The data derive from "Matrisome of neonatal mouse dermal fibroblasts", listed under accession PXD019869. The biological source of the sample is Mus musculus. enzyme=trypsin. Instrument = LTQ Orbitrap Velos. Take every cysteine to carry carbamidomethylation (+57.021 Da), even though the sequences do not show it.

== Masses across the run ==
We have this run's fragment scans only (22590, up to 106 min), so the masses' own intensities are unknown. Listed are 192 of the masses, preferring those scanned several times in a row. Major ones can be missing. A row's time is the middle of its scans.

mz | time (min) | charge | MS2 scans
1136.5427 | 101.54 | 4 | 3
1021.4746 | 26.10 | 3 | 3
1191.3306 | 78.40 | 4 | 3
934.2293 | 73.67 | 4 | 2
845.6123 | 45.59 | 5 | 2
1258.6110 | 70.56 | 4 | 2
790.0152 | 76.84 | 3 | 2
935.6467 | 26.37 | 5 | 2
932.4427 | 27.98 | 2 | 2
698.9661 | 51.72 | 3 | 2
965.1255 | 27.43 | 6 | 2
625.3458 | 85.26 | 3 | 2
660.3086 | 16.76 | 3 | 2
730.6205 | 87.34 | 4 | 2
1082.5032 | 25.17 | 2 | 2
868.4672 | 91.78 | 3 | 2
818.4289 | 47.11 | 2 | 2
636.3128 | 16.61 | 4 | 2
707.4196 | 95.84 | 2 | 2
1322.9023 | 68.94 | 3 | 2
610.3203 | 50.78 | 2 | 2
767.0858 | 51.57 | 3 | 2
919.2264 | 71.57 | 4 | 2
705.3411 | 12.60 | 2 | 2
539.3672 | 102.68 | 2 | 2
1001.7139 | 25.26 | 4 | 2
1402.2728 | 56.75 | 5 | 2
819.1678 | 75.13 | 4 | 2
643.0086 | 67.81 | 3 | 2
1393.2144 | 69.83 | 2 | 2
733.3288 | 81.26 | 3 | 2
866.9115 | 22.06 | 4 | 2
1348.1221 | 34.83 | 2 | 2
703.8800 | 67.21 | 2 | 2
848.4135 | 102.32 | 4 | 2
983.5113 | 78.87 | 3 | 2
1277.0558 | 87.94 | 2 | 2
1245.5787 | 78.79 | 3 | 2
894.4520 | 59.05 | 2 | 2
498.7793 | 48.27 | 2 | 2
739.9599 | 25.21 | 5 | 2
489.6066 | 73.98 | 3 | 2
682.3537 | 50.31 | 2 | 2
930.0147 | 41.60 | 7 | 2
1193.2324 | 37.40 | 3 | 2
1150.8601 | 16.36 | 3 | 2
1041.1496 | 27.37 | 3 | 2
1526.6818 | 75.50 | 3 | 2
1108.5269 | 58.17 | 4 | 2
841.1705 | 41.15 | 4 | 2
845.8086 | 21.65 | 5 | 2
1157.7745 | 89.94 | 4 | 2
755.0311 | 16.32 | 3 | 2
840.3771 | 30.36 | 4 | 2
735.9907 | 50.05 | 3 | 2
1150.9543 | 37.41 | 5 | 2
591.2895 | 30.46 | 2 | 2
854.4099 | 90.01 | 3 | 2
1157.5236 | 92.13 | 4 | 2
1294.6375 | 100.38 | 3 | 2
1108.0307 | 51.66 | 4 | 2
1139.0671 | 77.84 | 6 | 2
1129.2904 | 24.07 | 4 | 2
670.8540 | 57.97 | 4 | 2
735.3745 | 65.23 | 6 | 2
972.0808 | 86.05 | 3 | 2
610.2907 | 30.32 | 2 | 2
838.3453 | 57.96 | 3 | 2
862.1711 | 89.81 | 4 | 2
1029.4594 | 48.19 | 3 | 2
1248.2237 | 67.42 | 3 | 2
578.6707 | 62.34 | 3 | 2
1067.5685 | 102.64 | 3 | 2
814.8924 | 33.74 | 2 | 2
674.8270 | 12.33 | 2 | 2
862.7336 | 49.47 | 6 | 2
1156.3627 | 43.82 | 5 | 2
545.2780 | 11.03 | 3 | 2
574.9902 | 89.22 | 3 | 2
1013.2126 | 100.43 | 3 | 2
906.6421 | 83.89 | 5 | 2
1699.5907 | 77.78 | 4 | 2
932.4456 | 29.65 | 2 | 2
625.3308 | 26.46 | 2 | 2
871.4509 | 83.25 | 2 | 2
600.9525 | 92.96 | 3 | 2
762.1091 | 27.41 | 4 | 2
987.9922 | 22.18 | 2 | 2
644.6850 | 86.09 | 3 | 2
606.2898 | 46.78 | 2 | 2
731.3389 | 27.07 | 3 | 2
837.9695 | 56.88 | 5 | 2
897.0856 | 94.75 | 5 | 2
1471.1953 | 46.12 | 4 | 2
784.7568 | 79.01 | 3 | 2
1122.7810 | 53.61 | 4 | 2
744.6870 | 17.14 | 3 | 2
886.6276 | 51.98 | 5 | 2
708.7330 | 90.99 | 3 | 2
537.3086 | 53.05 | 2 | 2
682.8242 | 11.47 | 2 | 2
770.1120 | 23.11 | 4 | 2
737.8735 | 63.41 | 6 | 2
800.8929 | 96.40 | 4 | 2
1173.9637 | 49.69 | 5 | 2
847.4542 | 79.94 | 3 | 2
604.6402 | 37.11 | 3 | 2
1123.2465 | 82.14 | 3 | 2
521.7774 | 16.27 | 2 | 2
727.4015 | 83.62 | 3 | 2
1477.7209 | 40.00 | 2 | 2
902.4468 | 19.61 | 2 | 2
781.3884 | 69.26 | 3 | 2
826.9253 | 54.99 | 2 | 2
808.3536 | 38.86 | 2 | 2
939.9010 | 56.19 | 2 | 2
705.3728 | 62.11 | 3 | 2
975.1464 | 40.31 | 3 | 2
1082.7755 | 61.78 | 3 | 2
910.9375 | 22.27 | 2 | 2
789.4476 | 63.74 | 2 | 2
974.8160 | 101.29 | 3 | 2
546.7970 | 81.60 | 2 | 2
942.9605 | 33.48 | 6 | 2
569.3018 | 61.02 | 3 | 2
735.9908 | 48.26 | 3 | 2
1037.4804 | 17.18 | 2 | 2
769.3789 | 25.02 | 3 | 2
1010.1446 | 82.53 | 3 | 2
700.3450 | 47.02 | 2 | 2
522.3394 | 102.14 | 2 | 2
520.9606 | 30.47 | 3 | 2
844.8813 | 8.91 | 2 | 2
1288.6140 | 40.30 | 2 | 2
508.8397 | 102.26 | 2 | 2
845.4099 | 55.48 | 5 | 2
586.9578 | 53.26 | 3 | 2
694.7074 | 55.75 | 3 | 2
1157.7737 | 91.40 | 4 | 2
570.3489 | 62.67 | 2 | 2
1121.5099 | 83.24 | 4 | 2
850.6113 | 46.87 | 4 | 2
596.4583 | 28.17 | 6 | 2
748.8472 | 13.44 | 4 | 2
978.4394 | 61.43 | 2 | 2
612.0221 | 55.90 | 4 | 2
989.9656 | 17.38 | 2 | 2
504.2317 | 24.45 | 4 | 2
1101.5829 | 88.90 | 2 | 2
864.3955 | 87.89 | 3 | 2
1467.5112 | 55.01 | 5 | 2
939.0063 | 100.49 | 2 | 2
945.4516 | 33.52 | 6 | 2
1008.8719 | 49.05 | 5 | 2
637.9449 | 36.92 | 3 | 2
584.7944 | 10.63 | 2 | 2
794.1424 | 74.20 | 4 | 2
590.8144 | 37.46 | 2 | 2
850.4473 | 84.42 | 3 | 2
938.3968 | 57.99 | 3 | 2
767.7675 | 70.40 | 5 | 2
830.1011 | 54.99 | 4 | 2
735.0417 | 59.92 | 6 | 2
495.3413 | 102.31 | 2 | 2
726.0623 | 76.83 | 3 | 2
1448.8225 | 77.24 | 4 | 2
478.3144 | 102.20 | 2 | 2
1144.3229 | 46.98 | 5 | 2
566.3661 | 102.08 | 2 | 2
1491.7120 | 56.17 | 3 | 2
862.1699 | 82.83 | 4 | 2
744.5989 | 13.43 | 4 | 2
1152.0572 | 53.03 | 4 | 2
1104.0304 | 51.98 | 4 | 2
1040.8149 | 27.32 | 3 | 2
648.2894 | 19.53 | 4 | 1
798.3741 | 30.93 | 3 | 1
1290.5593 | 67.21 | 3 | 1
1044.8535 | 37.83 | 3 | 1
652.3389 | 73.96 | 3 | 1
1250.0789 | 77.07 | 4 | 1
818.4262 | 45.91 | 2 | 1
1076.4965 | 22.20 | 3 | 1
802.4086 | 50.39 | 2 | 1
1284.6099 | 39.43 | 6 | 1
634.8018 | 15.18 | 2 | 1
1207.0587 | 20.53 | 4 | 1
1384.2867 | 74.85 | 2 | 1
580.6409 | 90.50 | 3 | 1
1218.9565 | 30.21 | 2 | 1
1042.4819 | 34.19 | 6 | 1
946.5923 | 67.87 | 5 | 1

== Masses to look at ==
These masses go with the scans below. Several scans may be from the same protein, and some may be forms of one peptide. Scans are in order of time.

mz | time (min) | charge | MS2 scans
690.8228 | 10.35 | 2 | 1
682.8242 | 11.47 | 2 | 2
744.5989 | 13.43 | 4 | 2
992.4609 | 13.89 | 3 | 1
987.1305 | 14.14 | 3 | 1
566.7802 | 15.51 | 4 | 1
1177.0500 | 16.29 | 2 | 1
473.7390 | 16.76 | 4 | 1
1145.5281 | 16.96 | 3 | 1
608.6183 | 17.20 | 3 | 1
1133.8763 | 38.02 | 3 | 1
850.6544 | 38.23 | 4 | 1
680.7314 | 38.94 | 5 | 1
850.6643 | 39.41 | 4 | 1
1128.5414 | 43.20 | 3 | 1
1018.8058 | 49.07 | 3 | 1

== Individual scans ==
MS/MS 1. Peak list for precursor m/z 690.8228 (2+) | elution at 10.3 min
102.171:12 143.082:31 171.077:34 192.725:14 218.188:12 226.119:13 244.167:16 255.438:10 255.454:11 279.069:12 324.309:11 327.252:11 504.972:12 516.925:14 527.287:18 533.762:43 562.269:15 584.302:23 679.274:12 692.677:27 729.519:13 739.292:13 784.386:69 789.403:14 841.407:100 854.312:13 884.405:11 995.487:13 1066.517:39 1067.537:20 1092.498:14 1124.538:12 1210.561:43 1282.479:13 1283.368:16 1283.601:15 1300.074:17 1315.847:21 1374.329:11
Matched peaks: 244.167 -> y2 +PK | 527.287 -> y5 +P(ox)P(ox)G | 584.302 -> y6 +G | 784.386 -> y8 +P(ox)S | 841.407 -> y9 +G | 1066.517 -> y11 +PQ | 533.762 -> y11++ | 562.269 -> y12++ +G | 1210.561 -> y13 +S | 171.077 -> b2 +GP(ox) | 143.082 -> a2 | 226.119 -> int PQ
Call: GP(ox)SGPQGP(ox)SGP(ox)P(ox)GPK
Estimated probability: 70%

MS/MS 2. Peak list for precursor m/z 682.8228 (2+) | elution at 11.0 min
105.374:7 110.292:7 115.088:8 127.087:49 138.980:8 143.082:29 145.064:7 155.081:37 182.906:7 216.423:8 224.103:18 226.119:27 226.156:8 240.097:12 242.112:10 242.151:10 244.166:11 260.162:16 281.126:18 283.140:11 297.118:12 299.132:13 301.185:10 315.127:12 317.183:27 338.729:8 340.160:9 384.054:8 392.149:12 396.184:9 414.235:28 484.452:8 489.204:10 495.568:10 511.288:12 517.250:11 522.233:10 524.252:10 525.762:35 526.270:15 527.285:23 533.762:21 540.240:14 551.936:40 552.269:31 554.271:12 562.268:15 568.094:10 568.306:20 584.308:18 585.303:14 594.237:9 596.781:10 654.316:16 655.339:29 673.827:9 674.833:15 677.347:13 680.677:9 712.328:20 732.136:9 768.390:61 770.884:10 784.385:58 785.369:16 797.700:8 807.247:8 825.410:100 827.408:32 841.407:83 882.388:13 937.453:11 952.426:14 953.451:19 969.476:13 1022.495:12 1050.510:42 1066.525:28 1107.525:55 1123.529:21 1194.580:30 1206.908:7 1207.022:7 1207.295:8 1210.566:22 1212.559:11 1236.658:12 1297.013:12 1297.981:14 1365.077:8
Matched peaks: 244.166 -> y2 +PK | 301.185 -> y3 +G | 414.235 -> y4 +P(ox) | 511.288 -> y5 +P | 568.306 -> y6 +G | 655.339 -> y7 +S | 768.390 -> y8 +P(ox) | 825.410 -> y9 +G | 953.451 -> y10 +Q | 1066.525 -> y11 +P(ox) | 533.762 -> y11++ | 1123.529 -> y12 +G | 562.268 -> y12++ | 1210.566 -> y13 +S | 654.316 -> y14++ +P | 155.081 -> b2 +GP | 242.112 -> b3 +S | 299.132 -> b4 +G | 540.240 -> b6 +P(ox)Q | 226.156 -> y2-H2O | 596.781 -> y13-H2O++ | 224.103 -> b3-H2O | 281.126 -> b4-H2O | 522.233 -> b6-H2O | 127.087 -> a2 | 673.827 -> parent-H2O++ | 315.127 -> int GP(ox)SG
Call: GPSGP(ox)QGP(ox)SGPP(ox)GPK
Estimated probability: 50%
Also possible: GPSGPQGP(ox)SGP(ox)P(ox)GPK - 10%; GPSGP(ox)QGP(ox)SGPPGP(ox)K - 5%
Same sequence; the site is what is uncertain.

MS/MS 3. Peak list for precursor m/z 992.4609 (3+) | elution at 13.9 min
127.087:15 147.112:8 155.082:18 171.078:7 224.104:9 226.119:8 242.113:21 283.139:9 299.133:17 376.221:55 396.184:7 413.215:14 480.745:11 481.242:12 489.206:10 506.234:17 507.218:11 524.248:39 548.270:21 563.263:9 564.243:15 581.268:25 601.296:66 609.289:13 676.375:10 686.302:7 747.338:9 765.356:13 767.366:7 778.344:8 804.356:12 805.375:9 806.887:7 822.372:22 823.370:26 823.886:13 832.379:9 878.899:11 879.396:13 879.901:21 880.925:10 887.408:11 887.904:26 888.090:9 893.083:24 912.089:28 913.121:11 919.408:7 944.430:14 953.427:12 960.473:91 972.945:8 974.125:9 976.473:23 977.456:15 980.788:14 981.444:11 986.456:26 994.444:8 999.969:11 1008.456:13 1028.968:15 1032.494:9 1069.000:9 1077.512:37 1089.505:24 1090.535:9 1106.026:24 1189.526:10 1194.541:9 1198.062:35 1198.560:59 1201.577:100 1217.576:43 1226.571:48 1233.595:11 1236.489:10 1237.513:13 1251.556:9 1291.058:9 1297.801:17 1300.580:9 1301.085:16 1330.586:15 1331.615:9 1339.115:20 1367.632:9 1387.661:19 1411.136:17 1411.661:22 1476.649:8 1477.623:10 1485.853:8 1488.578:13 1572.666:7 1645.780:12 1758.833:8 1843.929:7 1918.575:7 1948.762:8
Matched peaks: 147.112 -> y1 +K | 376.221 -> y4 +TGA | 548.270 -> y6 +GD | 676.375 -> y7 +K | 960.473 -> y10 +P(ox)GN | 480.745 -> y10++ | 1201.577 -> y13 +P(ox)GA | 601.296 -> y13++ | 887.408 -> y19++ | 1028.968 -> y22++ +P(ox)GP(ox) | 1077.512 -> y23++ +P | 1106.026 -> y24++ +G | 1198.062 -> y26++ +PS | 1226.571 -> y27++ +G | 1339.115 -> y29++ +PQ | 1367.632 -> y30++ +G | 912.089 -> y30+++ | 1411.136 -> y31++ +S | 155.082 -> b2 +GP | 242.113 -> b3 +S | 299.133 -> b4 +G | 396.184 -> b5 +P | 524.248 -> b6 +Q | 581.268 -> b7 +G | 765.356 -> b9 +PS | 822.372 -> b10 +G | 1032.494 -> b12 +PP(ox) | 1089.505 -> b13 +G | 1387.661 -> b16 +P(ox)KG | 1645.780 -> b19 +NSG | 823.370 -> b19++ | 887.904 -> b20++ +E | 944.430 -> b21++ +P(ox) | 972.945 -> b22++ +G | 1008.456 -> b23++ +A | 1300.580 -> b29++ | 1069.000 -> y23-NH3++ | 1189.526 -> y26-NH3++ | 1217.576 -> y27-H2O++ | 224.104 -> b3-H2O | 506.234 -> b6-H2O | 507.218 -> b6-NH3 | 563.263 -> b7-H2O | 564.243 -> b7-NH3 | 747.338 -> b9-H2O | 804.356 -> b10-H2O | 878.899 -> b20-H2O++ | 879.396 -> b20-NH3++ | 127.087 -> a2 | 986.456 -> parent-H2O+++ | 171.078 -> int P(ox)G | 226.119 -> int PQ | 283.139 -> int GPQ | 413.215 -> int P(ox)KGN | 481.242 -> y10++ isotope | 879.901 -> b20-NH3++ isotope | 1198.560 -> y26++ isotope | 1301.085 -> b29++ isotope
Call: GPSGPQGPSGPP(ox)GP(ox)KGNSGEP(ox)GAP(ox)GNKGDTGAK
Estimated probability: 70%

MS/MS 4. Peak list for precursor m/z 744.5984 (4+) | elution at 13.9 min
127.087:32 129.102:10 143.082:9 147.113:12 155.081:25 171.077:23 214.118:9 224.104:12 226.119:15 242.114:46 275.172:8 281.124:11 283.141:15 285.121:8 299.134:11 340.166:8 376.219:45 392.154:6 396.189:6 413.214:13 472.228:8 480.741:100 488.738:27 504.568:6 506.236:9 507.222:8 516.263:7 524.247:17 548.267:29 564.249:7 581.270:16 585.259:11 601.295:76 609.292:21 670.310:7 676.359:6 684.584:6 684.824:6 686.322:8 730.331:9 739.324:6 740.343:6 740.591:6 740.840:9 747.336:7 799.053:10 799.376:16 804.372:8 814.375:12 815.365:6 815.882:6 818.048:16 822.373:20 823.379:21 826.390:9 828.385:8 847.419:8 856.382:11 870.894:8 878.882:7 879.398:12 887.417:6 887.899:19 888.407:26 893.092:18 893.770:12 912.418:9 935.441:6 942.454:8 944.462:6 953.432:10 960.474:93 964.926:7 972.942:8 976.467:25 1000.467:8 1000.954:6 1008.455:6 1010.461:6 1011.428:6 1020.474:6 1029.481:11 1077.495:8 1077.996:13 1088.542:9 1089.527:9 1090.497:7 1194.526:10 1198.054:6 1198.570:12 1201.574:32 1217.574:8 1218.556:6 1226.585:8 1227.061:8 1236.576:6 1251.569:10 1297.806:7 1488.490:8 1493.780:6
Matched peaks: 147.113 -> y1 +K | 275.172 -> y3 +GA | 376.219 -> y4 +T | 548.267 -> y6 +GD | 676.359 -> y7 +K | 847.419 -> y9 +GN | 960.474 -> y10 +P(ox) | 480.741 -> y10++ | 516.263 -> y11++ +A | 1088.542 -> y12 +G | 1201.574 -> y13 +P(ox) | 601.295 -> y13++ | 887.417 -> y19++ | 1077.495 -> y23++ | 1198.054 -> y26++ +PSG | 799.053 -> y26+++ | 1226.585 -> y27++ +G | 818.048 -> y27+++ | 893.092 -> y29+++ +PQ | 155.081 -> b2 +GP | 242.114 -> b3 +S | 299.134 -> b4 +G | 396.189 -> b5 +P | 524.247 -> b6 +Q | 581.270 -> b7 +G | 822.373 -> b10 +PSG | 823.379 -> b19++ | 887.899 -> b20++ +E | 972.942 -> b22++ +P(ox)G | 1008.455 -> b23++ +A | 129.102 -> y1-H2O | 942.454 -> y10-H2O | 472.228 -> y10-NH3++ | 1217.574 -> y27-H2O++ | 224.104 -> b3-H2O | 281.124 -> b4-H2O | 506.236 -> b6-H2O | 507.222 -> b6-NH3 | 564.249 -> b7-NH3 | 747.336 -> b9-H2O | 804.372 -> b10-H2O | 814.375 -> b19-H2O++ | 878.882 -> b20-H2O++ | 879.398 -> b20-NH3++ | 127.087 -> a2 | 214.118 -> a3 | 740.343 -> parent-NH3++++ | 143.082 -> int GP(ox)-CO | 171.077 -> int GP(ox) | 226.119 -> int PQ | 283.141 -> int GPQ | 285.121 -> int P(ox)GN | 413.214 -> int P(ox)GNK | 585.259 -> int P(ox)GNKGD | 740.591 -> parent-NH3++++ isotope | 740.840 -> parent-NH3++++ 2nd isotope | 888.407 -> b20++ isotope | 1077.996 -> y23++ isotope
Call: GPSGPQGPSGP(ox)P(ox)GPKGNSGEP(ox)GAP(ox)GNKGDTGAK
Estimated probability: 35%
Also possible: GPSGPQGPSGPP(ox)GP(ox)KGNSGEP(ox)GAP(ox)GNKGDTGAK - 35%
Same sequence; the site is what is uncertain.

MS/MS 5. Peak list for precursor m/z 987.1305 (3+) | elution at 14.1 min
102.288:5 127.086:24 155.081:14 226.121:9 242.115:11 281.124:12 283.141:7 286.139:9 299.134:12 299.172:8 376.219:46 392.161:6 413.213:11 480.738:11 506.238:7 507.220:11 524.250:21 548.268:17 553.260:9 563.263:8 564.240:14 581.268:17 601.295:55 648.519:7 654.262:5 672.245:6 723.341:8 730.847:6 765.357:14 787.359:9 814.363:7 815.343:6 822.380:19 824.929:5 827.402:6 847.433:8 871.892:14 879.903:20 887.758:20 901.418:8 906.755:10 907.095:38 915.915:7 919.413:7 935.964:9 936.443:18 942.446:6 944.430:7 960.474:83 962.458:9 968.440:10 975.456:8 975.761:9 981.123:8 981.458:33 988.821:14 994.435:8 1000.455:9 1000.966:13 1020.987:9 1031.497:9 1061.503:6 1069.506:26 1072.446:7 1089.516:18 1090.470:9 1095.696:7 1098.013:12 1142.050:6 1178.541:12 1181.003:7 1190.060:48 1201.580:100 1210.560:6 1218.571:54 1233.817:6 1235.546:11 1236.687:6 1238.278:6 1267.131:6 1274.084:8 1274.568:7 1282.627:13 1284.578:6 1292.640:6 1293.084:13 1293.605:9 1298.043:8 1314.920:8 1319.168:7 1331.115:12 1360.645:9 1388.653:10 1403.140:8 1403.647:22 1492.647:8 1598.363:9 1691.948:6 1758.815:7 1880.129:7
Matched peaks: 376.219 -> y4 | 548.268 -> y6 +GD | 847.433 -> y9 +GNK | 960.474 -> y10 +P(ox) | 480.738 -> y10++ | 1031.497 -> y11 +A | 1201.580 -> y13 +P(ox)G | 601.295 -> y13++ | 935.964 -> y20++ | 1020.987 -> y22++ +P(ox)G | 1069.506 -> y23++ +P | 1098.013 -> y24++ +G | 1190.060 -> y26++ +PS | 1218.571 -> y27++ +G | 1282.627 -> y28++ +Q | 1331.115 -> y29++ +P | 906.755 -> y30+++ +G | 1403.140 -> y31++ +S | 155.081 -> b2 +GP | 242.115 -> b3 +S | 299.134 -> b4 +G | 524.250 -> b6 +PQ | 581.268 -> b7 +G | 765.357 -> b9 +PS | 822.380 -> b10 +G | 919.413 -> b11 +P | 1089.516 -> b13 +P(ox)G | 1758.815 -> b20 | 879.903 -> b20++ | 936.443 -> b21++ +P(ox) | 1000.455 -> b23++ +GA | 942.446 -> y10-H2O | 814.363 -> y18-H2O++ | 1274.084 -> y28-NH3++ | 281.124 -> b4-H2O | 506.238 -> b6-H2O | 507.220 -> b6-NH3 | 563.263 -> b7-H2O | 564.240 -> b7-NH3 | 901.418 -> b11-H2O | 127.086 -> a2 | 1061.503 -> a13 | 981.123 -> parent-H2O+++ | 981.458 -> parent-NH3+++ | 283.141 -> int GPQ | 413.213 -> int P(ox)GNK | 1403.647 -> y31++ isotope
Call: GPSGPQGPSGPP(ox)GPKGNSGEP(ox)GAP(ox)GNKGDTGAK
Estimated probability: 55%

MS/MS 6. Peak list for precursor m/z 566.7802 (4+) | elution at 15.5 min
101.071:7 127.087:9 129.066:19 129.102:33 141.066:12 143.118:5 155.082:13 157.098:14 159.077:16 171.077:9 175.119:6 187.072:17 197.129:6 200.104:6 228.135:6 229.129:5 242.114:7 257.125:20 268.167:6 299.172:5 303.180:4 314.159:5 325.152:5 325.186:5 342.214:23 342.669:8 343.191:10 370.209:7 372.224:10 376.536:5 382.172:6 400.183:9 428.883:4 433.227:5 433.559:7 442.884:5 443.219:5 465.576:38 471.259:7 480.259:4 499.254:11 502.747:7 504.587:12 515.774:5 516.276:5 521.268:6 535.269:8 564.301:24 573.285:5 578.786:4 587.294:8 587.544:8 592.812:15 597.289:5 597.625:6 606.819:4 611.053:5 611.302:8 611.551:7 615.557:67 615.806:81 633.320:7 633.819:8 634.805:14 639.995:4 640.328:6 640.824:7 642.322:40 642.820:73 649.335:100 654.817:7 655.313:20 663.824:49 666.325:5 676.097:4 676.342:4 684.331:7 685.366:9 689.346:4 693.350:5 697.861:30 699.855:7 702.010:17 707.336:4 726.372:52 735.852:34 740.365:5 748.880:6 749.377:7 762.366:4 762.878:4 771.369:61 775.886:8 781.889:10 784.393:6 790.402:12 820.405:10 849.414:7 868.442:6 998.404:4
Matched peaks: 175.119 -> y1 +R | 303.180 -> y3 +GA | 480.259 -> y9++ | 515.774 -> y10++ +A | 564.301 -> y11++ +P | 376.536 -> y11+++ | 592.812 -> y12++ +G | 649.335 -> y13++ +P(ox) | 433.227 -> y13+++ | 697.861 -> y14++ +P | 465.576 -> y14+++ | 726.372 -> y15++ +G | 790.402 -> y16++ +Q | 868.442 -> y18++ +GV | 693.350 -> y22+++ | 187.072 -> b2 +GE | 229.129 -> y2-NH3 | 640.328 -> y13-H2O++ | 640.824 -> y13-NH3++ | 689.346 -> y14-NH3++ | 781.889 -> y16-NH3++ | 159.077 -> a2 | 242.114 -> int P(ox)GA | 325.152 -> int GPP(ox)G | 400.183 -> int P(ox)GATG | 499.254 -> int P(ox)GATGV | 101.071 -> imm Q | 433.559 -> y13+++ isotope | 516.276 -> y10++ isotope
Call: GEP(ox)GATGVQGPP(ox)GPAGEEGKRGAR
Estimated probability: 70%

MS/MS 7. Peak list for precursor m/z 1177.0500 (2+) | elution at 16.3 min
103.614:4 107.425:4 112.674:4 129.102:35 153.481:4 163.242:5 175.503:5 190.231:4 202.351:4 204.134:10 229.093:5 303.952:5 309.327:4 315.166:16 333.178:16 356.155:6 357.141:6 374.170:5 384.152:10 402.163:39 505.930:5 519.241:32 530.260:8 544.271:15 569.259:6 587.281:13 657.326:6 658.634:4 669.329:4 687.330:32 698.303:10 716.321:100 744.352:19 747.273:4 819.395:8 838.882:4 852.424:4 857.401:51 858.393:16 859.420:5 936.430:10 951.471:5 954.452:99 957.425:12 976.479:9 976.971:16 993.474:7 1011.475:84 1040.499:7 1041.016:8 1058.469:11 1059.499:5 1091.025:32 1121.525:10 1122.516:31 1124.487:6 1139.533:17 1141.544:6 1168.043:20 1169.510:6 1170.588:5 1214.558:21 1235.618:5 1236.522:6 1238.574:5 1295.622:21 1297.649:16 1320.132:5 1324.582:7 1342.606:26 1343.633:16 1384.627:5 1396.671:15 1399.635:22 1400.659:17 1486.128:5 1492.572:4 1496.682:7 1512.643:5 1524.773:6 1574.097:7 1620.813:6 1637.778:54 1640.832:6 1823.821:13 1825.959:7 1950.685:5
Matched peaks: 204.134 -> y2 +GK | 333.178 -> y3 +E | 519.241 -> y5 +GE | 687.330 -> y7 +PA | 744.352 -> y8 +G | 857.401 -> y9 +P(ox) | 954.452 -> y10 +P | 1011.475 -> y11 +G | 1139.533 -> y12 +Q | 1295.622 -> y14 +GV | 1396.671 -> y15 +T | 1637.778 -> y18 +P(ox)GA | 819.395 -> y18++ | 1823.821 -> y20 +GE | 976.479 -> y21++ +K | 1040.499 -> y23++ +GA | 1091.025 -> y24++ +T | 402.163 -> b5 | 530.260 -> b6 +K | 587.281 -> b7 +G | 716.321 -> b8 +E | 957.425 -> b11 +P(ox)GA | 1058.469 -> b12 +T | 1214.558 -> b14 +GV | 1399.635 -> b16 +QG | 1496.682 -> b17 +P | 129.102 -> y1-H2O | 315.166 -> y3-H2O | 669.329 -> y7-H2O | 936.430 -> y10-H2O | 993.474 -> y11-H2O | 1121.525 -> y12-H2O | 1122.516 -> y12-NH3 | 384.152 -> b5-H2O | 698.303 -> b8-H2O | 374.170 -> a5 | 1168.043 -> parent-H2O++ | 357.141 -> int GEP(ox)G
Call: GDTGAKGEP(ox)GATGVQGPP(ox)GPAGEEGK
Estimated probability: 70%

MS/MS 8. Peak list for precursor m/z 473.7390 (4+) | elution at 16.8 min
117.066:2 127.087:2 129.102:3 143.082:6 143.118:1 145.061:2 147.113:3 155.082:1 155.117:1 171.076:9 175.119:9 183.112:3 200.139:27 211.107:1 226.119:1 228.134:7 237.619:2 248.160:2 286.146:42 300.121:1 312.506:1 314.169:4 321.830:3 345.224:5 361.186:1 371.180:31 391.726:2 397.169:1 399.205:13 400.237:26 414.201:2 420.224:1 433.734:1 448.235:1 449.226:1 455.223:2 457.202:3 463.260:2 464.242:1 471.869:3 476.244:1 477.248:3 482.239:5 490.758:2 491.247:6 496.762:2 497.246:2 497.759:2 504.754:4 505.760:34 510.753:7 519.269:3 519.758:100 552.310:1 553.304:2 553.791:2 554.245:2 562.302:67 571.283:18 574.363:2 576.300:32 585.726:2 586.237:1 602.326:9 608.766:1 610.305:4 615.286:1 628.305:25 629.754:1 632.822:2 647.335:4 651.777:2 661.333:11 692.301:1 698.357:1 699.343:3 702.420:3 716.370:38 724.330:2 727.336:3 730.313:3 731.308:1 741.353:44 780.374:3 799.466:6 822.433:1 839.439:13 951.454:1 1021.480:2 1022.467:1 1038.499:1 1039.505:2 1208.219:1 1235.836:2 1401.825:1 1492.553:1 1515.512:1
Matched peaks: 175.119 -> y1 +R | 361.186 -> y3 +GE | 237.619 -> y4++ +P(ox) | 571.283 -> y5 +P | 286.146 -> y5++ | 628.305 -> y6 +G | 741.353 -> y7 +P(ox) | 371.180 -> y7++ | 314.169 -> b6++ | 399.205 -> b8++ +P(ox)G | 491.247 -> b10++ +PS | 1038.499 -> b11 +G | 519.758 -> b11++ | 576.300 -> b12++ +L | 632.822 -> b13++ +P(ox) | 661.333 -> b14++ +G | 457.202 -> y4-NH3 | 724.330 -> y7-NH3 | 610.305 -> b6-NH3 | 780.374 -> b8-NH3 | 482.239 -> b10-H2O++ | 1021.480 -> b11-NH3 | 510.753 -> b11-H2O++ | 117.066 -> int SG-CO | 127.087 -> int GP-CO | 143.082 -> int P(ox)G-CO | 145.061 -> int SG | 155.082 -> int GP | 171.076 -> int P(ox)G | 183.112 -> int PP(ox)-CO | 211.107 -> int PP(ox) | 300.121 -> int GEP(ox) | 397.169 -> int EP(ox)GP | 1039.505 -> b11 isotope
Call: RGARGEP(ox)GPSGLP(ox)GPP(ox)GER
Estimated probability: 70%

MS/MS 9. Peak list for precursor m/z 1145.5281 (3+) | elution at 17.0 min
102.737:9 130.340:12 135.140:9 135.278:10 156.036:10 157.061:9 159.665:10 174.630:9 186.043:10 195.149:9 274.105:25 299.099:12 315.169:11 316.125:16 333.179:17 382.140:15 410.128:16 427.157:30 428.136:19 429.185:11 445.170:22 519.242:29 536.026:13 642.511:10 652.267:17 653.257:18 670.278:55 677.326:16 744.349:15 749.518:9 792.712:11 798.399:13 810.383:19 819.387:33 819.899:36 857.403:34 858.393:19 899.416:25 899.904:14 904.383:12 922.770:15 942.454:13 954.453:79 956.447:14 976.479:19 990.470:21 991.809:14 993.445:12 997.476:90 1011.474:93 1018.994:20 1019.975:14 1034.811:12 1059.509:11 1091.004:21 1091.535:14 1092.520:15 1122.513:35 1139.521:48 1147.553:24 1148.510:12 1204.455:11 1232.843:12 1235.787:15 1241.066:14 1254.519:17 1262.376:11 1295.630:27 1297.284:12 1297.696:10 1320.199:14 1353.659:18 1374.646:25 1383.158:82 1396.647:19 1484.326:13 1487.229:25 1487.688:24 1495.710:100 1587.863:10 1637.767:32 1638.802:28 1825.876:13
Matched peaks: 333.179 -> y3 +EGK | 519.242 -> y5 +GE | 744.349 -> y8 +GPA | 857.403 -> y9 +P(ox) | 954.453 -> y10 +P | 1011.474 -> y11 +G | 1295.630 -> y14 +GVQ | 1396.647 -> y15 +T | 1637.767 -> y18 +P(ox)GA | 819.387 -> y18++ | 976.479 -> y21++ +KGE | 1091.004 -> y24++ +TGA | 1383.158 -> y30++ | 1495.710 -> y33++ +PGA | 316.125 -> b4 | 445.170 -> b5 +E | 670.278 -> b8 +PGA | 1139.521 -> b13 | 1254.519 -> b14 +D | 899.416 -> b20++ | 1019.975 -> b23++ +P(ox)GA | 1148.510 -> b26++ +TGV | 1241.066 -> b28++ +QG | 1374.646 -> b31++ +PP(ox)G | 315.169 -> y3-H2O | 993.445 -> y11-H2O | 1122.513 -> y12-NH3 | 810.383 -> y18-H2O++ | 299.099 -> b4-NH3 | 427.157 -> b5-H2O | 428.136 -> b5-NH3 | 652.267 -> b8-H2O | 653.257 -> b8-NH3 | 274.105 -> int SGE
Call: GNSGEPGAP(ox)GNKGDTGAKGEP(ox)GATGVQGPP(ox)GPAGEEGK
Estimated probability: 35%

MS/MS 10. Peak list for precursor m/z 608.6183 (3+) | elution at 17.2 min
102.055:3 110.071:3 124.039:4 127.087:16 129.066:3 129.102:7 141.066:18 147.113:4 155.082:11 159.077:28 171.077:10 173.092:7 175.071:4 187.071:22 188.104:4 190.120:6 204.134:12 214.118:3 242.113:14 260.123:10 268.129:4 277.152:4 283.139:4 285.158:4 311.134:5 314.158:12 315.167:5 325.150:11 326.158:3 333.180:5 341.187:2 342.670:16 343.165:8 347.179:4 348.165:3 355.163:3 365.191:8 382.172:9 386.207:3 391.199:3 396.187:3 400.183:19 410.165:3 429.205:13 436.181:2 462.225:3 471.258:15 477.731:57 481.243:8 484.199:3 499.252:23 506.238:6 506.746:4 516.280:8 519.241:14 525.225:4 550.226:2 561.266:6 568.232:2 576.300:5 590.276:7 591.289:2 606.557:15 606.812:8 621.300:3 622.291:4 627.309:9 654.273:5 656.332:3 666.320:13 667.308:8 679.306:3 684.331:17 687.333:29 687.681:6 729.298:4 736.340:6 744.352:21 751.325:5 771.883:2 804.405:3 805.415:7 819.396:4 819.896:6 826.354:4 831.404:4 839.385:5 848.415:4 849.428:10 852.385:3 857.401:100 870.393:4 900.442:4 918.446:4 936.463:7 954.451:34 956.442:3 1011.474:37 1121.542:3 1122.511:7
Matched peaks: 147.113 -> y1 +K | 204.134 -> y2 +G | 333.180 -> y3 +E | 462.225 -> y4 +E | 519.241 -> y5 +G | 260.123 -> y5++ | 590.276 -> y6 +A | 687.333 -> y7 +P | 744.352 -> y8 +G | 857.401 -> y9 +P(ox) | 429.205 -> y9++ | 954.451 -> y10 +P | 477.731 -> y10++ | 1011.474 -> y11 +G | 506.238 -> y11++ | 819.396 -> y18++ | 187.071 -> b2 +GE | 870.393 -> b10 | 129.102 -> y1-H2O | 315.167 -> y3-H2O | 839.385 -> y9-H2O | 1122.511 -> y12-NH3 | 561.266 -> y12-H2O++ | 410.165 -> b5-H2O | 568.232 -> b7-H2O | 667.308 -> b8-H2O | 852.385 -> b10-H2O | 159.077 -> a2 | 127.087 -> int GP-CO | 129.066 -> int GA | 155.082 -> int GP | 171.077 -> int P(ox)G | 173.092 -> int AT | 242.113 -> int P(ox)GA | 268.129 -> int GPP(ox) | 283.139 -> int QGP | 285.158 -> int GVQ | 325.150 -> int GPP(ox)G | 355.163 -> int PAGE | 386.207 -> int TGVQ | 396.187 -> int QGPP(ox) | 400.183 -> int P(ox)GATG | 499.252 -> int P(ox)GATGV | 102.055 -> imm E | 819.896 -> y18++ isotope
Call: GEP(ox)GATGVQGPP(ox)GPAGEEGK
Estimated probability: 70%

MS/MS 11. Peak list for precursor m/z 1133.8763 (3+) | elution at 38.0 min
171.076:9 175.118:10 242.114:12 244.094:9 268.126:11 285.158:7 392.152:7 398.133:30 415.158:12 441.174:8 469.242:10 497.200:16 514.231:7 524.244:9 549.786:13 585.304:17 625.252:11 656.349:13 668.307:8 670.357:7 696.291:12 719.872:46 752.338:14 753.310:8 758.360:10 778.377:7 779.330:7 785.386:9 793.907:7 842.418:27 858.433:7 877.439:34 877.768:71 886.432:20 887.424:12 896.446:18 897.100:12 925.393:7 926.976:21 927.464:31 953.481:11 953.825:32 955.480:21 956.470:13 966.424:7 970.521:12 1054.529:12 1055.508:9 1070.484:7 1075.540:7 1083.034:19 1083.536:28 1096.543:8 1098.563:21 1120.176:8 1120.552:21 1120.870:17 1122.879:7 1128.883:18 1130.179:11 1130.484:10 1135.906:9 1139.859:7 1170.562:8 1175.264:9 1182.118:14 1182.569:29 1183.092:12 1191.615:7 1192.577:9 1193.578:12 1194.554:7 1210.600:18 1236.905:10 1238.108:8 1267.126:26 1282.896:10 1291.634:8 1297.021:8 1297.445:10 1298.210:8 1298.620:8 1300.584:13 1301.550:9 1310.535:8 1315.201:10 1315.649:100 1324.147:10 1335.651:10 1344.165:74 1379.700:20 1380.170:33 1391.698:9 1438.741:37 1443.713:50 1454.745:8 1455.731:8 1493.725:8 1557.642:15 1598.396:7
Matched peaks: 175.118 -> y1 +R | 585.304 -> y6 | 656.349 -> y7 +A | 785.386 -> y8 +E | 842.418 -> y9 +G | 970.521 -> y10 +K | 1098.563 -> y12 +GA | 549.786 -> y12++ | 1438.741 -> y16 | 719.872 -> y16++ | 926.976 -> y20++ | 955.480 -> y21++ +G | 1054.529 -> y23++ +PT | 1083.034 -> y24++ +G | 1210.600 -> y27++ +GPT | 1267.126 -> y28++ +P(ox) | 1315.649 -> y29++ +P | 1344.165 -> y30++ +G | 1379.700 -> y31++ +A | 1443.713 -> y33++ +GA | 415.158 -> b5 | 514.231 -> b6 +V | 953.481 -> y10-NH3 | 1335.651 -> y30-NH3++ | 398.133 -> b5-NH3 | 497.200 -> b6-NH3 | 625.252 -> b8-NH3 | 696.291 -> b9-NH3 | 752.338 -> b10-H2O | 753.310 -> b10-NH3 | 171.076 -> int P(ox)G | 242.114 -> int P(ox)GA | 244.094 -> int DGA | 285.158 -> int GAVG | 469.242 -> int P(ox)GAVGA | 1083.536 -> y24++ isotope
Call: GNDGAVGAAGPP(ox)GPTGPTGPP(ox)GFP(ox)GAVGAKGEAGPQGAR
Estimated probability: 70%

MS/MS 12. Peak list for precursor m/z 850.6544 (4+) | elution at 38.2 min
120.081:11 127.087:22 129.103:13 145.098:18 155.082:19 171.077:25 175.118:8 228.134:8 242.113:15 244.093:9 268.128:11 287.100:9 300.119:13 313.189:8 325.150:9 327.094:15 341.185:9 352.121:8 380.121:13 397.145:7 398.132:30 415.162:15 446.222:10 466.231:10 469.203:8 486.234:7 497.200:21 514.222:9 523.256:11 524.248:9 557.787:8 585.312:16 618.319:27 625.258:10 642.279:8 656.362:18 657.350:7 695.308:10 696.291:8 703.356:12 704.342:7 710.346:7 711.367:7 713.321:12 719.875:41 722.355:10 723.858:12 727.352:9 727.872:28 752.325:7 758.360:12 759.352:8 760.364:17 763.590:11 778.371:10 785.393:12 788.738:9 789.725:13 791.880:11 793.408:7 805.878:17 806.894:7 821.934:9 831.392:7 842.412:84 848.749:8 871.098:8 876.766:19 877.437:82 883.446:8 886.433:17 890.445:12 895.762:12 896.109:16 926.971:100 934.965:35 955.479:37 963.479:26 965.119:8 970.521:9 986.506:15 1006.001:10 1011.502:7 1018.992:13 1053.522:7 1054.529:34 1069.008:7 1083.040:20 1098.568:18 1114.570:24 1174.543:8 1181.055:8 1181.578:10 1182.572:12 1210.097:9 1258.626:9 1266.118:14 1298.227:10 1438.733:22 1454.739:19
Matched peaks: 175.118 -> y1 +R | 585.312 -> y6 | 785.393 -> y8 +EA | 842.412 -> y9 +G | 970.521 -> y10 +K | 1098.568 -> y12 +GA | 1438.733 -> y16 | 719.875 -> y16++ | 793.408 -> y17++ +F | 926.971 -> y20++ +PP(ox)G | 618.319 -> y20+++ | 955.479 -> y21++ +G | 1006.001 -> y22++ +T | 1054.529 -> y23++ +P | 703.356 -> y23+++ | 1083.040 -> y24++ +G | 722.355 -> y24+++ | 877.437 -> y29+++ | 287.100 -> b3 +GND | 415.162 -> b5 +GA | 514.222 -> b6 +V | 642.279 -> b8 +GA | 713.321 -> b9 +A | 711.367 -> y16-NH3++ | 1258.626 -> y28-NH3++ | 327.094 -> b4-NH3 | 397.145 -> b5-H2O | 398.132 -> b5-NH3 | 497.200 -> b6-NH3 | 625.258 -> b8-NH3 | 695.308 -> b9-H2O | 696.291 -> b9-NH3 | 752.325 -> b10-H2O | 486.234 -> a6 | 127.087 -> int GP-CO | 155.082 -> int GP | 171.077 -> int P(ox)G | 228.134 -> int GAV | 242.113 -> int P(ox)GA | 244.093 -> int DGA | 268.128 -> int GPP(ox) | 325.150 -> int GPP(ox)G | 466.231 -> int PP(ox)GPT | 120.081 -> imm F
Call: GNDGAVGAAGPP(ox)GPTGPTGPP(ox)GFP(ox)GAVGAKGEAGPQGAR
Estimated probability: 35%

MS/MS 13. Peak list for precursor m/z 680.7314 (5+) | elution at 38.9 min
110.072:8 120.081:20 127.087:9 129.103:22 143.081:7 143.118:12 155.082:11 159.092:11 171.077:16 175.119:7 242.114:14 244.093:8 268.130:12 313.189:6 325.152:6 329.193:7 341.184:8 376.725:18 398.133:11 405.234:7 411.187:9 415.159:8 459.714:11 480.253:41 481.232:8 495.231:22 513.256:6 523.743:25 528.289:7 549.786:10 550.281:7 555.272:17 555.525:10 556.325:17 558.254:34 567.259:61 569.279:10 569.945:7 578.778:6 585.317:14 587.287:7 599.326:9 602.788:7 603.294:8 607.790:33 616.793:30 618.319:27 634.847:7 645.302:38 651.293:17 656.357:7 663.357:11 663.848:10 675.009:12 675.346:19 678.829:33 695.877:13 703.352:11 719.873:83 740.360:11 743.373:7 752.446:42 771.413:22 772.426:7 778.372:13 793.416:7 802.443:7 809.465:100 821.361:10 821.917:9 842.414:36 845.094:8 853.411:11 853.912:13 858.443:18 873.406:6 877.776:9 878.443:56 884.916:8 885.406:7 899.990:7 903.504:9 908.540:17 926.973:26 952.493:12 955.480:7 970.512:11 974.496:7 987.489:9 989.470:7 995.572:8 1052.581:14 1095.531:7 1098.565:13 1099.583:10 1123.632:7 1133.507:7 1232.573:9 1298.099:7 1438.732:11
Matched peaks: 175.119 -> y1 +R | 528.289 -> y5 | 585.317 -> y6 +G | 656.357 -> y7 +A | 842.414 -> y9 +GE | 970.512 -> y10 +K | 1098.565 -> y12 +GA | 549.786 -> y12++ | 599.326 -> y13++ +V | 634.847 -> y14++ +A | 663.357 -> y15++ +G | 1438.732 -> y16 +P(ox) | 719.873 -> y16++ | 480.253 -> y16+++ | 793.416 -> y17++ +F | 821.917 -> y18++ +G | 878.443 -> y19++ +P(ox) | 926.973 -> y20++ +P | 618.319 -> y20+++ | 955.480 -> y21++ +G | 703.352 -> y23+++ +PT | 845.094 -> y28+++ | 415.159 -> b5 | 952.493 -> y10-H2O | 398.133 -> b5-NH3 | 242.114 -> int P(ox)GA | 244.093 -> int DGA | 268.130 -> int GPP(ox) | 325.152 -> int GPP(ox)G | 341.184 -> int P(ox)GAV | 120.081 -> imm F
Call: GNDGAVGAAGPP(ox)GPTGPTGPP(ox)GFP(ox)GAVGAKGEAGPQGAR
Estimated probability: 30%

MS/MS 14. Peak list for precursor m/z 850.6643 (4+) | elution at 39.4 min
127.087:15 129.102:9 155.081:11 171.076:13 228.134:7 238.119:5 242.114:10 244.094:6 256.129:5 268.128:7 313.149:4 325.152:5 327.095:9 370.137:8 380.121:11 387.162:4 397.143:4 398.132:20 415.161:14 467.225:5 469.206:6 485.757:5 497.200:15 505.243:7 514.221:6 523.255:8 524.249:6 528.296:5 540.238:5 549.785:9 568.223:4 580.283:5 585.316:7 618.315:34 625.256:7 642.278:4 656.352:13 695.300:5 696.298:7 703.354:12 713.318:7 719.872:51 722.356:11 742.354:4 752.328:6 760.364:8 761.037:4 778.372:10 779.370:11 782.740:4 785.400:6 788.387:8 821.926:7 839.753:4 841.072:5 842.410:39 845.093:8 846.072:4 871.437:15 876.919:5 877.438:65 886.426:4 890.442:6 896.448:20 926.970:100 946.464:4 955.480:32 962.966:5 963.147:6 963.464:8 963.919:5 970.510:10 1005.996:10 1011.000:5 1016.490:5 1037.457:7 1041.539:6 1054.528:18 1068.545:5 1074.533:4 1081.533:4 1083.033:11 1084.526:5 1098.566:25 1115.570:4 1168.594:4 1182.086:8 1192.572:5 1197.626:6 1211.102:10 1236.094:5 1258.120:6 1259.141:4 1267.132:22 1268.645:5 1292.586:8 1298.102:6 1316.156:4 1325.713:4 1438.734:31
Matched peaks: 528.296 -> y5 | 585.316 -> y6 +G | 656.352 -> y7 +A | 785.400 -> y8 +E | 842.410 -> y9 +G | 970.510 -> y10 +K | 485.757 -> y10++ | 1041.539 -> y11 +A | 1098.566 -> y12 +G | 549.785 -> y12++ | 1197.626 -> y13 +V | 1325.713 -> y15 +GA | 1438.734 -> y16 +P(ox) | 719.872 -> y16++ | 821.926 -> y18++ +GF | 926.970 -> y20++ +PP(ox) | 618.315 -> y20+++ | 955.480 -> y21++ +G | 1005.996 -> y22++ +T | 1054.528 -> y23++ +P | 703.354 -> y23+++ | 1083.033 -> y24++ +G | 722.356 -> y24+++ | 1182.086 -> y26++ +PT | 788.387 -> y26+++ | 1267.132 -> y28++ +P(ox)G | 845.093 -> y28+++ | 877.438 -> y29+++ +P | 896.448 -> y30+++ +G | 415.161 -> b5 | 514.221 -> b6 +V | 642.278 -> b8 +GA | 713.318 -> b9 +A | 1037.457 -> b13 | 1292.586 -> b16 +PTG | 1081.533 -> y12-NH3 | 946.464 -> y21-H2O++ | 1074.533 -> y24-NH3++ | 1258.120 -> y28-H2O++ | 327.095 -> b4-NH3 | 397.143 -> b5-H2O | 398.132 -> b5-NH3 | 497.200 -> b6-NH3 | 625.256 -> b8-NH3 | 695.300 -> b9-H2O | 696.298 -> b9-NH3 | 752.328 -> b10-H2O | 387.162 -> a5 | 127.087 -> int GP-CO | 155.081 -> int GP | 171.076 -> int P(ox)G | 228.134 -> int GAV | 238.119 -> int GPT-H2O | 242.114 -> int P(ox)GA | 244.094 -> int DGA | 256.129 -> int GPT | 268.128 -> int GPP(ox) | 313.149 -> int GPTG | 325.152 -> int GPP(ox)G
Call: GNDGAVGAAGPP(ox)GPTGPTGPP(ox)GFP(ox)GAVGAKGEAGPQGAR
Estimated probability: 65%

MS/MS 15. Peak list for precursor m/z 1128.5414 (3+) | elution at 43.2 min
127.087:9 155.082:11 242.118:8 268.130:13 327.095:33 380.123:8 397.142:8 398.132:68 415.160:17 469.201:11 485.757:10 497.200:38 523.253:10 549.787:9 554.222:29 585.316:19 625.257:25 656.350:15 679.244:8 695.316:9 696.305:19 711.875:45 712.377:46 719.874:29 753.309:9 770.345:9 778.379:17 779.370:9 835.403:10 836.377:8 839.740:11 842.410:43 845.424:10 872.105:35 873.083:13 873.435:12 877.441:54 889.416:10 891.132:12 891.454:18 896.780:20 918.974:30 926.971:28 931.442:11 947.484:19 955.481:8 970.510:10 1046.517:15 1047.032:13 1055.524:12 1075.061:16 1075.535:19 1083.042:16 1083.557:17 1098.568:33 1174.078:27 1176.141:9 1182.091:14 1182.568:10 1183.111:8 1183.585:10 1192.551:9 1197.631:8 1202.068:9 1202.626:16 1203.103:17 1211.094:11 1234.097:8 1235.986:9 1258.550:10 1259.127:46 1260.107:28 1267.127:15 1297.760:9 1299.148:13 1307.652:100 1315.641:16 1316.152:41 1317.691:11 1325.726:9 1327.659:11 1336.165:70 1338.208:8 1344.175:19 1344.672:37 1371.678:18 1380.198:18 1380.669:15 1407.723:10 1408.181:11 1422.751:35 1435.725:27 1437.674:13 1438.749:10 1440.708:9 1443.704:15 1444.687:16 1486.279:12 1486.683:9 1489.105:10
Matched peaks: 585.316 -> y6 | 656.350 -> y7 +A | 842.410 -> y9 +GE | 970.510 -> y10 +K | 485.757 -> y10++ | 1098.568 -> y12 +GA | 549.787 -> y12++ | 1197.631 -> y13 +V | 1422.751 -> y16 +PGA | 711.875 -> y16++ | 918.974 -> y20++ | 947.484 -> y21++ +G | 1046.517 -> y23++ +PT | 1075.061 -> y24++ +G | 1174.078 -> y26++ +PT | 1202.626 -> y27++ +G | 1259.127 -> y28++ +P(ox) | 1307.652 -> y29++ +P | 1336.165 -> y30++ +G | 1371.678 -> y31++ +A | 1435.725 -> y33++ +GA | 415.160 -> b5 | 770.345 -> b10 | 1299.148 -> y29-NH3++ | 1327.659 -> y30-NH3++ | 327.095 -> b4-NH3 | 397.142 -> b5-H2O | 398.132 -> b5-NH3 | 497.200 -> b6-NH3 | 554.222 -> b7-NH3 | 625.257 -> b8-NH3 | 695.316 -> b9-H2O | 696.305 -> b9-NH3 | 753.309 -> b10-NH3 | 127.087 -> int GP-CO | 155.082 -> int GP | 268.130 -> int GPP(ox) | 523.253 -> int PP(ox)GPTG | 712.377 -> y16++ isotope
Call: GNDGAVGAAGPP(ox)GPTGPTGPP(ox)GFPGAVGAKGEAGPQGAR
Estimated probability: 30%
Also possible: GNDGAVGAAGPPGPTGPTGP(ox)P(ox)GFPGAVGAKGEAGPQGAR - 15%; GNDGAVGAAGPPGPTGPTGPP(ox)GFP(ox)GAVGAKGEAGPQGAR - 15%
Same sequence; the site is what is uncertain.

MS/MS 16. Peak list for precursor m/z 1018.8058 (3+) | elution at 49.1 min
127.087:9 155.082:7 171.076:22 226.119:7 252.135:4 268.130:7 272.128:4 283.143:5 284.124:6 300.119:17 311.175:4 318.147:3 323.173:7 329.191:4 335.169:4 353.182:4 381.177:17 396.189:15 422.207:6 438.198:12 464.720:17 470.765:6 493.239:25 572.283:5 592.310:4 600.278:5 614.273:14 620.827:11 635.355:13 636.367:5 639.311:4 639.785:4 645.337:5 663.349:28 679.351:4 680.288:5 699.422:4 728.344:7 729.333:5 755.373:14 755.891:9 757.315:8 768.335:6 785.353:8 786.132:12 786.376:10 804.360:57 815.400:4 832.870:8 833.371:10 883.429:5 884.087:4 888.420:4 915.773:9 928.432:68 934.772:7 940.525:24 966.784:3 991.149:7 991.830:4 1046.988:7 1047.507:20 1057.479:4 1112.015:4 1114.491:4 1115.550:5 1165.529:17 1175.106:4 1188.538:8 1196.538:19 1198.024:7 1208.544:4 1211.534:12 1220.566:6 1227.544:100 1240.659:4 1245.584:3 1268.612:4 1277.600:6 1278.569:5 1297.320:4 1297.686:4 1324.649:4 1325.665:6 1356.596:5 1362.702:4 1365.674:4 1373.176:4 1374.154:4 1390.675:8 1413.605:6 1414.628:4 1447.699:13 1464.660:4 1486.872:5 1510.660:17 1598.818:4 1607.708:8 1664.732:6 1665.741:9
Matched peaks: 329.191 -> y3 +GPR | 928.432 -> y10 | 464.720 -> y10++ | 1057.479 -> y11 +E | 1114.491 -> y12 +G | 1227.544 -> y13 +P(ox) | 614.273 -> y13++ | 1356.596 -> y14 +E | 1413.605 -> y15 +G | 1510.660 -> y16 +P | 1607.708 -> y17 +P | 804.360 -> y17++ | 1664.732 -> y18 +G | 832.870 -> y18++ | 1196.538 -> y25++ | 592.310 -> b7 | 663.349 -> b8 +A | 1115.550 -> b13 | 1390.675 -> b15 +FQ | 1447.699 -> b16 +G | 323.173 -> b4-H2O | 645.337 -> b8-H2O | 815.400 -> b10-H2O | 1245.584 -> b14-NH3 | 635.355 -> a8 | 127.087 -> int GP-CO | 155.082 -> int GP | 171.076 -> int P(ox)G | 226.119 -> int PQ | 252.135 -> int GPP | 268.130 -> int P(ox)GP | 284.124 -> int PGE | 300.119 -> int GEP(ox) | 381.177 -> int PPGE | 396.189 -> int P(ox)GPQ | 422.207 -> int P(ox)GPPG | 493.239 -> int P(ox)GPPGA | 600.278 -> int P(ox)GPQGF | 833.371 -> y18++ isotope | 1665.741 -> y18 isotope
Call: GLP(ox)GPPGAP(ox)GPQGFQGPPGEP(ox)GEP(ox)GGSGPMGPR
Estimated probability: 35%

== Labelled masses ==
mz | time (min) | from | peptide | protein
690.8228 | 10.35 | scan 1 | GP(ox)SGPQGP(ox)SGP(ox)P(ox)GPK (uncertain) | Col1a1, if the peptide is right
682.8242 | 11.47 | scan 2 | GPSGP(ox)QGP(ox)SGPP(ox)GPK (uncertain) | Col1a1, if the peptide is right
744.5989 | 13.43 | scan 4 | GPSGPQGPSGP(ox)P(ox)GPKGNSGEP(ox)GAP(ox)GNKGDTGAK (only a guess) | Col1a1, if the peptide is right
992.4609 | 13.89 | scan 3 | GPSGPQGPSGPP(ox)GP(ox)KGNSGEP(ox)GAP(ox)GNKGDTGAK (uncertain) | Col1a1, if the peptide is right
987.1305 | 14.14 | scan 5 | GPSGPQGPSGPP(ox)GPKGNSGEP(ox)GAP(ox)GNKGDTGAK (uncertain) | Col1a1, if the peptide is right
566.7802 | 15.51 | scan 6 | GEP(ox)GATGVQGPP(ox)GPAGEEGKRGAR (uncertain) | Col1a1, if the peptide is right
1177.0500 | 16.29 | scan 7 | GDTGAKGEP(ox)GATGVQGPP(ox)GPAGEEGK (uncertain) | Col1a1, if the peptide is right
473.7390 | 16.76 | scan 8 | RGARGEP(ox)GPSGLP(ox)GPP(ox)GER (uncertain) | Col1a1, if the peptide is right
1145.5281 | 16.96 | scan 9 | GNSGEPGAP(ox)GNKGDTGAKGEP(ox)GATGVQGPP(ox)GPAGEEGK (only a guess) | Col1a1, if the peptide is right
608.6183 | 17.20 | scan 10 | GEP(ox)GATGVQGPP(ox)GPAGEEGK (uncertain) | Col1a1, if the peptide is right
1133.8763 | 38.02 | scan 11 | GNDGAVGAAGPP(ox)GPTGPTGPP(ox)GFP(ox)GAVGAKGEAGPQGAR (uncertain) | Col1a1, if the peptide is right
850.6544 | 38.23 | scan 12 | GNDGAVGAAGPP(ox)GPTGPTGPP(ox)GFP(ox)GAVGAKGEAGPQGAR (only a guess) | Col1a1, if the peptide is right
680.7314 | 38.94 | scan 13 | GNDGAVGAAGPP(ox)GPTGPTGPP(ox)GFP(ox)GAVGAKGEAGPQGAR (only a guess) | Col1a1, if the peptide is right
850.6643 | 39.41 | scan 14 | GNDGAVGAAGPP(ox)GPTGPTGPP(ox)GFP(ox)GAVGAKGEAGPQGAR (uncertain) | Col1a1, if the peptide is right
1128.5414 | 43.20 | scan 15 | GNDGAVGAAGPP(ox)GPTGPTGPP(ox)GFPGAVGAKGEAGPQGAR (only a guess) | Col1a1, if the peptide is right
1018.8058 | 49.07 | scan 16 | GLP(ox)GPPGAP(ox)GPQGFQGPPGEP(ox)GEP(ox)GGSGPMGPR (only a guess) | Col1a1, if the peptide is right